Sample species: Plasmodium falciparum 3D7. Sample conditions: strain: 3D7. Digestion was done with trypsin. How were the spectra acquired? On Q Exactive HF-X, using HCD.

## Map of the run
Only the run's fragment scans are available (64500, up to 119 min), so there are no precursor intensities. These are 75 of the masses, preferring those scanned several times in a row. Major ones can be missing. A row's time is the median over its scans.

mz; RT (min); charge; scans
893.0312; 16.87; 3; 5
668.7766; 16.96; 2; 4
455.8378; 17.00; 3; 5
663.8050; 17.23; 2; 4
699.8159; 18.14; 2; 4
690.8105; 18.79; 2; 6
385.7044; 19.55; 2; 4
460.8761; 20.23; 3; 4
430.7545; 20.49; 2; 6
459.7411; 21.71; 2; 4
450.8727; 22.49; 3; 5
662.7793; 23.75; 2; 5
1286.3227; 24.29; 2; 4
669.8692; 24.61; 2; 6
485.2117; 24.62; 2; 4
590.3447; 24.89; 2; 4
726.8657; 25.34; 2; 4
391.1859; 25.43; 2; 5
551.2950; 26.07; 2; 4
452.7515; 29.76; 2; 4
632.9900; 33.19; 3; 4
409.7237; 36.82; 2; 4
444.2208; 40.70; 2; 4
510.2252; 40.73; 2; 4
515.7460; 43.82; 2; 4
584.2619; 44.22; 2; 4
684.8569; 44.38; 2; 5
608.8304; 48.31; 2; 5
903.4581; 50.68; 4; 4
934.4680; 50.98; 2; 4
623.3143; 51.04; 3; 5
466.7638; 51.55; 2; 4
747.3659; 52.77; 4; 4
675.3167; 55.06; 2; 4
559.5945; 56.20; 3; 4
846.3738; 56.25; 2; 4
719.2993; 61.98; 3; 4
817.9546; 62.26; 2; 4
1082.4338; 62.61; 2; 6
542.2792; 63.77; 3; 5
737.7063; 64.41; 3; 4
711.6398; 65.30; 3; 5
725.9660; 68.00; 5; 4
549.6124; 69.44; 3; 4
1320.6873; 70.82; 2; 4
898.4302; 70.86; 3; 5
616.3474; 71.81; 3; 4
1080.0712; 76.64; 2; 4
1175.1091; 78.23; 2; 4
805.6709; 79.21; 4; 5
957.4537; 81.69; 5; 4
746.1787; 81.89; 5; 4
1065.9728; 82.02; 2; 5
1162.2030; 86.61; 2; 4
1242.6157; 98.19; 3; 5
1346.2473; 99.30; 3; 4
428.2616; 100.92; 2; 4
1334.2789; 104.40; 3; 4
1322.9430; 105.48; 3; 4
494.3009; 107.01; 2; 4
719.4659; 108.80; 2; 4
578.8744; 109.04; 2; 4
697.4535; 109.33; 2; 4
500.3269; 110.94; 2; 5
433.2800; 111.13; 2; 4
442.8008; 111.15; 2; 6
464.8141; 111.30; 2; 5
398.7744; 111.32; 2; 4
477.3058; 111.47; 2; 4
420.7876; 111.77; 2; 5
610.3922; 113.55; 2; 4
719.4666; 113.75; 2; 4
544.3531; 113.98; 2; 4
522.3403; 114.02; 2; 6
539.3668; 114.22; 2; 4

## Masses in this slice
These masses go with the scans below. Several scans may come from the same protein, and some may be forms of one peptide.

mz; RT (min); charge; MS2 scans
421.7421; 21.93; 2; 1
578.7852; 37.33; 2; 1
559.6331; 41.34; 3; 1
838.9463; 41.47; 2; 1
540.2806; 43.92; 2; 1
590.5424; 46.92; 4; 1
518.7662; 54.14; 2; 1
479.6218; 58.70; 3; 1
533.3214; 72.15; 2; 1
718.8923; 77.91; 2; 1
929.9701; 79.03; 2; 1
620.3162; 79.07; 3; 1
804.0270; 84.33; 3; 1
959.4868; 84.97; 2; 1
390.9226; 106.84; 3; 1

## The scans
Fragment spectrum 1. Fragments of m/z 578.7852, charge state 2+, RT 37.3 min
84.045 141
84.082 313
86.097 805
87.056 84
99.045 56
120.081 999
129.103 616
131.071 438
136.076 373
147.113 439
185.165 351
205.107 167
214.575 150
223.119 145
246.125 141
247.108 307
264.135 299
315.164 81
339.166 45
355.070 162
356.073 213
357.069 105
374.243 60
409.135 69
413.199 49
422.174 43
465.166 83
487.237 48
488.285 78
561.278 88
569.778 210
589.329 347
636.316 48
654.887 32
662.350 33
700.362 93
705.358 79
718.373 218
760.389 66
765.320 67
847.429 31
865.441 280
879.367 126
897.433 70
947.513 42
Match: QYFETNNIK 0.99
From: Obg-like ATPase 1 (PF3D7_0722400, Q8IBM9)
Fragment matches: 84.045 -> immonium E-H2O | 84.082 -> immonium K-NH3 | 86.097 -> immonium L/I | 87.056 -> immonium N | 120.081 -> immonium F | 129.103 -> y1-H2O | 136.076 -> immonium Y | 147.113 -> y1 | 264.135 -> a2 | 374.243 -> y3 | 422.174 -> b3-NH3 | 488.285 -> y4 | 569.778 -> prec-H2O++ | 589.329 -> y5 | 700.362 -> y6-H2O | 718.373 -> y6 | 765.320 -> b6-H2O | 847.429 -> y7-H2O | 865.441 -> y7 | 879.367 -> b7-H2O

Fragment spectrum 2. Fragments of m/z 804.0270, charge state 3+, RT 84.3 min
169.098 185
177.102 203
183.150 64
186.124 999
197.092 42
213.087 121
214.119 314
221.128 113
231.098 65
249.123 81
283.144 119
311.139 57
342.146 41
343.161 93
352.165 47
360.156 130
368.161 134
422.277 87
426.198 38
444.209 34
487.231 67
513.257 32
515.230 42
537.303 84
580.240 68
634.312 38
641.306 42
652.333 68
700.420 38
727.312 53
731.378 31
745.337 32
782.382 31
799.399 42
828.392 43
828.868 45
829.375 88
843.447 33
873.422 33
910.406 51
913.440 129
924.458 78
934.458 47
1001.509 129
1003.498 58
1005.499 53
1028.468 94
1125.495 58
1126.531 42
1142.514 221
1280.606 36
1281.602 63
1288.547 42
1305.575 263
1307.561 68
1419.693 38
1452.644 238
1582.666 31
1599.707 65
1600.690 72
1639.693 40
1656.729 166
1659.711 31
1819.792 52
Match: NVETFYGFFYNDNFDDFKK 0.99
From: Uncharacterized protein (PF3D7_1459400, Q8IKN7)
Fragment matches: 186.124 -> a2 | 197.092 -> b2-NH3 | 213.087 -> internal-ET-H2O | 214.119 -> b2 | 221.128 -> internal-TF-CO | 231.098 -> internal-ET | 249.123 -> internal-TF | 283.144 -> internal-FY-CO | 311.139 -> internal-FY | 343.161 -> b3 | 352.165 -> internal-GFF | 368.161 -> internal-FYG | 422.277 -> y3 | 426.198 -> b4-H2O | 444.209 -> b4 | 515.230 -> internal-FYGF | 537.303 -> y4 | 634.312 -> y5-H2O | 652.333 -> y5 | 782.382 -> y6-NH3 | 799.399 -> y6 | 828.868 -> y13++ | 829.375 -> y13++ iso1 | 910.406 -> y14++ | 913.440 -> y7 | 1028.468 -> y8 | 1125.495 -> y9-NH3 | 1142.514 -> y9 | 1288.547 -> y10-NH3 | 1305.575 -> y10 | 1452.644 -> y11 | 1599.707 -> y12 | 1639.693 -> y13-NH3 | 1656.729 -> y13 | 1819.792 -> y14

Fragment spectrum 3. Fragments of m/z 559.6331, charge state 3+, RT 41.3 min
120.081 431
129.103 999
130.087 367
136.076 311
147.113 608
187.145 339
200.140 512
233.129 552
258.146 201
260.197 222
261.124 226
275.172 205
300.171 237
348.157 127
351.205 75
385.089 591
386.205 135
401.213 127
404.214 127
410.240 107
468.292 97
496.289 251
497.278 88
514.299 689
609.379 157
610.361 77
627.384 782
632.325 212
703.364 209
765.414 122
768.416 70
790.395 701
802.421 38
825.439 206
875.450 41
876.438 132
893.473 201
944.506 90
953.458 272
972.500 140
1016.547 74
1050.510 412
Match: NKGTIIPYSAEVEQK 0.99
From: Obg-like ATPase 1 (PF3D7_0722400, Q8IBM9)
Fragment matches: 129.103 -> y1-H2O | 130.087 -> y1-NH3 | 136.076 -> immonium Y | 147.113 -> y1 | 233.129 -> internal-PY-CO | 258.146 -> y2-NH3 | 261.124 -> internal-PY | 275.172 -> y2 | 300.171 -> b3 | 348.157 -> internal-PYS | 386.205 -> y3-H2O | 401.213 -> b4 | 404.214 -> y3 | 496.289 -> b5-H2O | 514.299 -> b5 | 609.379 -> b6-H2O | 610.361 -> b6-NH3 | 627.384 -> b6 | 632.325 -> y5 | 703.364 -> y6 | 790.395 -> y7 | 953.458 -> y8 | 1050.510 -> y9

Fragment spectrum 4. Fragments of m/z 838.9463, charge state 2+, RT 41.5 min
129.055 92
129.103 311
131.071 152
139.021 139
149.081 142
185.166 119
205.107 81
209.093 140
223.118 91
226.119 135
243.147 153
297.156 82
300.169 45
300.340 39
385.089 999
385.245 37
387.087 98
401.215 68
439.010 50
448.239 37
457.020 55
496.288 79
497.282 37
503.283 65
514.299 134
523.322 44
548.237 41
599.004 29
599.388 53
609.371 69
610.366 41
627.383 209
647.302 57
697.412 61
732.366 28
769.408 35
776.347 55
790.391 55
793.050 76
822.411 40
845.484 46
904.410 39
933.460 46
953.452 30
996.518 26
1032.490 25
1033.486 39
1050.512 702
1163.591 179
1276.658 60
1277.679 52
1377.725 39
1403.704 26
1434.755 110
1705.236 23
The same neutral mass as scan 3, at another charge and at about the same time. The peaks in common include that scan's b3, b4, b5, b6, y7, y8 and y9.
Match: NKGTIIPYSAEVEQK 0.99
From: Obg-like ATPase 1 (PF3D7_0722400, Q8IBM9)
Fragment matches: 129.103 -> y1-H2O | 226.119 -> b2-NH3 | 243.147 -> b2 | 300.169 -> b3 | 385.245 -> internal-GTII | 401.215 -> b4 | 496.288 -> b5-H2O | 503.283 -> y4 | 514.299 -> b5 | 548.237 -> internal-PYSAE | 599.388 -> a6 | 609.371 -> b6-H2O | 610.366 -> b6-NH3 | 627.383 -> b6 | 647.302 -> internal-PYSAEV | 790.391 -> y7 | 953.452 -> y8 | 1032.490 -> y9-H2O | 1033.486 -> y9-NH3 | 1050.512 -> y9 | 1163.591 -> y10 | 1276.658 -> y11 | 1377.725 -> y12 | 1434.755 -> y13

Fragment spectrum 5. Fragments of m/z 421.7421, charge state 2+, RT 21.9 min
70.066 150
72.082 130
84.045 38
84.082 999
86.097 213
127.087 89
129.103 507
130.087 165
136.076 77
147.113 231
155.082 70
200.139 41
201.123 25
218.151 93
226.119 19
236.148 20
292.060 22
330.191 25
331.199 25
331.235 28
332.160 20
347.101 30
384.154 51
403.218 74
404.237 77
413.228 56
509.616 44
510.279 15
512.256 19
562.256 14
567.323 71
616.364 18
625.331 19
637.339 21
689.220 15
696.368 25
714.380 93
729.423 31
Match: KGYYLAK 0.98
From: Skeleton-binding protein 1 (PF3D7_0501300, Q8I487)
Fragment matches: 84.082 -> immonium K-NH3 | 86.097 -> immonium L/I | 129.103 -> y1-H2O | 130.087 -> y1-NH3 | 136.076 -> immonium Y | 147.113 -> y1 | 200.139 -> y2-H2O | 201.123 -> y2-NH3 | 218.151 -> y2 | 331.235 -> y3 | 332.160 -> b3-NH3 | 384.154 -> internal-GYY | 413.228 -> prec-NH3++ | 512.256 -> b4 | 625.331 -> b5 | 696.368 -> b6 | 714.380 -> y6

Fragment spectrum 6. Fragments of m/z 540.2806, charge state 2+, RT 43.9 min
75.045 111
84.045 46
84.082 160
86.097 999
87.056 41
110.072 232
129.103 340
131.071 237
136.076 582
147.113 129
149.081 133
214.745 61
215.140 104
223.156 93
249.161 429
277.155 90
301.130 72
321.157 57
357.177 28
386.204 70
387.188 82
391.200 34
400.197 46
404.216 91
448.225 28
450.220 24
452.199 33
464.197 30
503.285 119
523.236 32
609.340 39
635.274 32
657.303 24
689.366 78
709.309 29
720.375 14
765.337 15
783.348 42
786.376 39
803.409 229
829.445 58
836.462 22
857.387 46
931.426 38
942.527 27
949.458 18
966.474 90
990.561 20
Match: IYNWVQEK 0.99
From: Obg-like ATPase 1 (PF3D7_0722400, Q8IBM9)
Fragment matches: 84.045 -> immonium E-H2O | 84.082 -> immonium K-NH3 | 86.097 -> immonium L/I | 87.056 -> immonium N | 129.103 -> y1-H2O | 136.076 -> immonium Y | 147.113 -> y1 | 249.161 -> a2 | 277.155 -> b2 | 301.130 -> internal-NW | 357.177 -> internal-VQE | 386.204 -> y3-H2O | 387.188 -> y3-NH3 | 391.200 -> b3 | 400.197 -> internal-NWV | 404.216 -> y3 | 464.197 -> internal-YNW | 503.285 -> y4 | 689.366 -> y5 | 786.376 -> y6-NH3 | 803.409 -> y6 | 966.474 -> y7

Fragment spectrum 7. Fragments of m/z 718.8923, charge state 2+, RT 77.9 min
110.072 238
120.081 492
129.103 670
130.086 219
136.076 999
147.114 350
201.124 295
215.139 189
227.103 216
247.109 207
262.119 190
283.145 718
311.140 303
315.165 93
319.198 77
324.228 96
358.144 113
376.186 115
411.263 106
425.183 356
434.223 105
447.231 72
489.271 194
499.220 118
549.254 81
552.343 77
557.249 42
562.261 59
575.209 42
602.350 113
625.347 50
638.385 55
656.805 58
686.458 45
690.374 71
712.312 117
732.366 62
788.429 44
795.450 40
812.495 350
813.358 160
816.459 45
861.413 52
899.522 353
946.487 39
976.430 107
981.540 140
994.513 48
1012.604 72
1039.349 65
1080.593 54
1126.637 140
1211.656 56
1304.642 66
Match: YFNISPLIIDNK 0.99
From: Uncharacterized protein (PF3D7_1459400, Q8IKN7)
Fragment matches: 120.081 -> immonium F | 129.103 -> y1-H2O | 130.086 -> y1-NH3 | 136.076 -> immonium Y | 147.114 -> y1 | 201.124 -> internal-IS | 262.119 -> internal-FN | 283.145 -> a2 | 311.140 -> b2 | 315.165 -> internal-NIS | 324.228 -> internal-PLI | 376.186 -> y3 | 411.263 -> internal-ISPL | 425.183 -> b3 | 489.271 -> y4 | 552.343 -> internal-PLIID | 602.350 -> y5 | 795.450 -> y7-NH3 | 812.495 -> y7 | 899.522 -> y8 | 1012.604 -> y9 | 1126.637 -> y10

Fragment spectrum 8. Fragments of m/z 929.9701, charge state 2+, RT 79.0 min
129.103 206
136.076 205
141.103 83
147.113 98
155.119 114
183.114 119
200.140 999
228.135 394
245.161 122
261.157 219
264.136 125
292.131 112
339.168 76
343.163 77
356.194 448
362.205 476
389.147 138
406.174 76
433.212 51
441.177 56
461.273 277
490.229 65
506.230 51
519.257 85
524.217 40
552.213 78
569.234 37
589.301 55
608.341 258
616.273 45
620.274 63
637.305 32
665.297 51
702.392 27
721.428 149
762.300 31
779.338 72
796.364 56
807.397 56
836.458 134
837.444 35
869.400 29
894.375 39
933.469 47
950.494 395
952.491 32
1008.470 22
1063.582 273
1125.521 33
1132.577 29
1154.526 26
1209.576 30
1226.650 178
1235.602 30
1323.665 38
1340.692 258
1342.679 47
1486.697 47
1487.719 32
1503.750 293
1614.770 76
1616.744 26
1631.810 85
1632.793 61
Match: NIQYNYINDLFVTNK 0.99
From: Uncharacterized protein (PF3D7_1459400, Q8IKN7)
Fragment matches: 129.103 -> y1-H2O | 136.076 -> immonium Y | 147.113 -> y1 | 200.140 -> a2 | 228.135 -> b2 | 261.157 -> y2 | 264.136 -> internal-QY-CO | 292.131 -> internal-QY | 339.168 -> b3-NH3 | 343.163 -> internal-IND | 356.194 -> b3 | 362.205 -> y3 | 406.174 -> internal-QYN | 441.177 -> internal-YNY | 461.273 -> y4 | 490.229 -> internal-NDLF | 519.257 -> b4 | 569.234 -> internal-QYNY | 608.341 -> y5 | 616.273 -> b5-NH3 | 721.428 -> y6 | 779.338 -> b6-NH3 | 796.364 -> b6 | 807.397 -> y13-H2O++ | 836.458 -> y7 | 933.469 -> y8-NH3 | 950.494 -> y8 | 1063.582 -> y9 | 1226.650 -> y10 | 1323.665 -> y11-NH3 | 1340.692 -> y11 | 1503.750 -> y12 | 1614.770 -> y13-NH3 | 1631.810 -> y13

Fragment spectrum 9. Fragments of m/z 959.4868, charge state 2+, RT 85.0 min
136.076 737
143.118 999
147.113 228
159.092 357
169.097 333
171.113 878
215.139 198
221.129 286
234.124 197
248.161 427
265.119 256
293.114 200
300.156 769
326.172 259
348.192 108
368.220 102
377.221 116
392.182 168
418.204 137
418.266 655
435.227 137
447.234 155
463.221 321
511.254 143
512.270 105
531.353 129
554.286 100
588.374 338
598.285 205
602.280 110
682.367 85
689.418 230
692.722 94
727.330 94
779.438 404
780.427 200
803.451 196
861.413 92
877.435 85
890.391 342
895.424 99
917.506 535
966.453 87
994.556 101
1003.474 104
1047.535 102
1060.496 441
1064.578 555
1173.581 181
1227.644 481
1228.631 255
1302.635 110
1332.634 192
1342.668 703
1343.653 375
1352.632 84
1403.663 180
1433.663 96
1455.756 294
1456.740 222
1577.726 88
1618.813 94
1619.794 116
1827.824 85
Match: GIEYLDYFNNTGIGITK 0.99
From: Phospholipase, putative (PF3D7_0629300, C6KTC8)
Fragment matches: 136.076 -> immonium Y | 143.118 -> a2 | 147.113 -> y1 | 171.113 -> b2 | 215.139 -> internal-IT | 248.161 -> y2 | 265.119 -> internal-EY-CO | 293.114 -> internal-EY | 300.156 -> b3 | 392.182 -> internal-YLD | 418.266 -> y4 | 435.227 -> a4 | 463.221 -> b4 | 531.353 -> y5 | 588.374 -> y6 | 689.418 -> y7 | 917.506 -> y9 | 1064.578 -> y10 | 1227.644 -> y11 | 1342.668 -> y12 | 1455.756 -> y13 | 1618.813 -> y14

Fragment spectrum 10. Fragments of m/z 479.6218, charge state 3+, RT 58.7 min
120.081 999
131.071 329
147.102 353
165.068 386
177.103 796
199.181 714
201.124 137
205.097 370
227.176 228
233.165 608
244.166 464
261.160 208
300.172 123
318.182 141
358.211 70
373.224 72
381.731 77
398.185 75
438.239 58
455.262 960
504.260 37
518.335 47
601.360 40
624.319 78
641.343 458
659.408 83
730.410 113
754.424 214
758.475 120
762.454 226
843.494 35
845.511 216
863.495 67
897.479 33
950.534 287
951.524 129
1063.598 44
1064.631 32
Match: IIFISTPFKGSVK 0.99
From: Phospholipase, putative (PF3D7_0629300, C6KTC8)
Fragment matches: 120.081 -> immonium F | 199.181 -> a2 | 227.176 -> b2 | 373.224 -> internal-PFK | 381.731 -> y7++ | 518.335 -> y5 | 762.454 -> y7 | 863.495 -> y8 | 950.534 -> y9
Likely also present: GFLWPNPK/2 at m/z 479.76, with 205.097 -> b2 | 244.166 -> y2 | 318.182 -> b3 | 358.211 -> y3 | 455.262 -> y4 | 504.260 -> b4 | 641.343 -> y5 | 754.424 -> y6

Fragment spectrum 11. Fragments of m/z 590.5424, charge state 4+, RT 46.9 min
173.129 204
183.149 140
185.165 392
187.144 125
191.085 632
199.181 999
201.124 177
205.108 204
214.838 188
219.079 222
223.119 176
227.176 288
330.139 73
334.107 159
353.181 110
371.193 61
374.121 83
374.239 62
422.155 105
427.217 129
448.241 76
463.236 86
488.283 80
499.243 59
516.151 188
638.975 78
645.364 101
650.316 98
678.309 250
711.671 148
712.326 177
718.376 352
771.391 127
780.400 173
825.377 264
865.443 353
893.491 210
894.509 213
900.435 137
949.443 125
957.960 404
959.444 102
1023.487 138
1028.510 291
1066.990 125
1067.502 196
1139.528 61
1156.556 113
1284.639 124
Relative to scan 1, the neutral mass is about 1202.58 Da heavier. The peaks in common include scan 1's y3, y4, y6 and y7.
Match: ILSMDEEEKKQYFETNNIK 0.99
From: Obg-like ATPase 1 (PF3D7_0722400, Q8IBM9)
Fragment matches: 173.129 -> internal-LS-CO | 191.085 -> internal-SM-CO | 199.181 -> a2 | 201.124 -> internal-LS | 219.079 -> internal-SM | 227.176 -> b2 | 330.139 -> internal-TNN | 334.107 -> internal-SMD | 374.121 -> internal-DEE | 374.239 -> y3 | 488.283 -> y4 | 638.975 -> y15+++ | 711.671 -> y17+++ | 718.376 -> y6 | 771.391 -> y12++ | 865.443 -> y7 | 900.435 -> y14++ | 949.443 -> y15-NH3++ | 957.960 -> y15++ | 1023.487 -> y16++ | 1028.510 -> y8 | 1066.990 -> y17++ | 1139.528 -> y9-NH3 | 1156.556 -> y9 | 1284.639 -> y10

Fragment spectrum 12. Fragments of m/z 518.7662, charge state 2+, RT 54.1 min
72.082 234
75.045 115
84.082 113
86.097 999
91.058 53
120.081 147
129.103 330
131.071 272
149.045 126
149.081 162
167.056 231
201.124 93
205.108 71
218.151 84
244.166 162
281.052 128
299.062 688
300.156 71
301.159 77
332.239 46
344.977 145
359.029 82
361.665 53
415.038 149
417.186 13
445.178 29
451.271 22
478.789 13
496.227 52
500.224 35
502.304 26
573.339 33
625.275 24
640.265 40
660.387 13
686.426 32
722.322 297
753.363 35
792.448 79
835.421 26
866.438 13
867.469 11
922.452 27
Match: LSIPESMMK via the M+1 peak 0.85
From: Phospholipase, putative (PF3D7_0629300, C6KTC8)
Fragment matches: 84.082 -> immonium K-NH3 | 86.097 -> immonium L/I | 129.103 -> y1-H2O | 201.124 -> b2 | 361.665 -> y6++ | 445.178 -> internal-PESM | 496.227 -> y4 | 625.275 -> y5 | 722.322 -> y6 | 922.452 -> y8

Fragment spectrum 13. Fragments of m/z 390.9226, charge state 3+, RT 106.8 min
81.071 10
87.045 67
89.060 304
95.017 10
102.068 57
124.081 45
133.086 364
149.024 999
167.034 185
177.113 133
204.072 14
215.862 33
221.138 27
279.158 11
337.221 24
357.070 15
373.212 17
Match: unassigned

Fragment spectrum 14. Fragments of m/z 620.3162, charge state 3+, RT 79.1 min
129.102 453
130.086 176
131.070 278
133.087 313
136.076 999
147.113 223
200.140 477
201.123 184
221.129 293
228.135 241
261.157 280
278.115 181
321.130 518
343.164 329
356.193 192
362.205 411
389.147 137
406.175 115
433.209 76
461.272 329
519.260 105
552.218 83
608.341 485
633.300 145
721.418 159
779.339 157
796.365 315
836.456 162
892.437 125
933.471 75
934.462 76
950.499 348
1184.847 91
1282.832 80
Same neutral mass as scan 8, at another charge and at about the same time. The peaks in common include that scan's y1, y2, y3, y4, y5, y6, y7 and y8.
Match: NIQYNYINDLFVTNK 0.99
From: Uncharacterized protein (PF3D7_1459400, Q8IKN7)
Fragment matches: 129.102 -> y1-H2O | 130.086 -> y1-NH3 | 136.076 -> immonium Y | 147.113 -> y1 | 200.140 -> a2 | 201.123 -> internal-VT | 228.135 -> b2 | 261.157 -> y2 | 278.115 -> internal-YN | 343.164 -> internal-IND | 356.193 -> b3 | 362.205 -> y3 | 406.175 -> internal-QYN | 461.272 -> y4 | 519.260 -> b4 | 608.341 -> y5 | 633.300 -> b5 | 721.418 -> y6 | 779.339 -> b6-NH3 | 796.365 -> b6 | 836.456 -> y7 | 933.471 -> y8-NH3 | 950.499 -> y8

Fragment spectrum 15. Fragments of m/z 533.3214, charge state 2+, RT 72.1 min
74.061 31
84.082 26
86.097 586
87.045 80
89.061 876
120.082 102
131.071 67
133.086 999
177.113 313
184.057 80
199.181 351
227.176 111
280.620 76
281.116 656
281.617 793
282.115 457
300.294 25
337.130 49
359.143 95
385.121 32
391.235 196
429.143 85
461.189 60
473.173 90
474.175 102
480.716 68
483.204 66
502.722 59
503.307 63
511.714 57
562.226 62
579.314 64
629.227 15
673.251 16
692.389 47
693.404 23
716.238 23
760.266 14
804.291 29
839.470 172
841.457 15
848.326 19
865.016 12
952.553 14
Compared with scan 10, this peptide measures about 371.22 Da lighter. Recurring here: that scan's b2. Moved by the same mass: that scan's y7 to 391.235 (y3 here), y9 to 579.314 (y5 here).
Match: IIFISTPFK 0.99
From: Phospholipase, putative (PF3D7_0629300, C6KTC8)
Fragment matches: 74.061 -> immonium T | 84.082 -> immonium K-NH3 | 86.097 -> immonium L/I | 120.082 -> immonium F | 199.181 -> a2 | 227.176 -> b2 | 391.235 -> y3 | 579.314 -> y5 | 839.470 -> y7 | 952.553 -> y8

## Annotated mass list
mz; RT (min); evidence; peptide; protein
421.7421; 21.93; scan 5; KGYYLAK; Skeleton-binding protein 1 (Q8I487)
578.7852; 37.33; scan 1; QYFETNNIK; Obg-like ATPase 1 (Q8IBM9)
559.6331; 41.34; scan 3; NKGTIIPYSAEVEQK; Obg-like ATPase 1 (Q8IBM9)
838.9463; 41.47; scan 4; NKGTIIPYSAEVEQK; Obg-like ATPase 1 (Q8IBM9)
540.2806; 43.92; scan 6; IYNWVQEK; Obg-like ATPase 1 (Q8IBM9)
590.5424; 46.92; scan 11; ILSMDEEEKKQYFETNNIK; Obg-like ATPase 1 (Q8IBM9)
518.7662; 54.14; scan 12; LSIPESMMK via the M+1 peak; Phospholipase, putative (C6KTC8)
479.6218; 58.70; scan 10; IIFISTPFKGSVK; Phospholipase, putative (C6KTC8)
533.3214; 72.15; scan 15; IIFISTPFK; Phospholipase, putative (C6KTC8)
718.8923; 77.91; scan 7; YFNISPLIIDNK; Uncharacterized protein (Q8IKN7)
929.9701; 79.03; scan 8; NIQYNYINDLFVTNK; Uncharacterized protein (Q8IKN7)
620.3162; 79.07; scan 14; NIQYNYINDLFVTNK; Uncharacterized protein (Q8IKN7)
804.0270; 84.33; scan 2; NVETFYGFFYNDNFDDFKK; Uncharacterized protein (Q8IKN7)
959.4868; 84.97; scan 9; GIEYLDYFNNTGIGITK; Phospholipase, putative (C6KTC8)
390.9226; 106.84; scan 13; no label; -

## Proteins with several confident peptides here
- Scans 1, 3, 4, 6 and 11: 4 peptides of Obg-like ATPase 1 (PF3D7_0722400, Q8IBM9). These scans cover residues 245-286 of its 393 residues.
- Scans 2, 7, 8 and 14: 3 peptides of Uncharacterized protein (PF3D7_1459400, Q8IKN7). These scans cover residues 227-253 and 285-303 of its 340 residues.
- Scans 9, 10, 12 and 15: 4 peptides of Phospholipase, putative (PF3D7_0629300, C6KTC8). These scans cover residues 531-547, 634-646 and 669-677 of its 863 residues.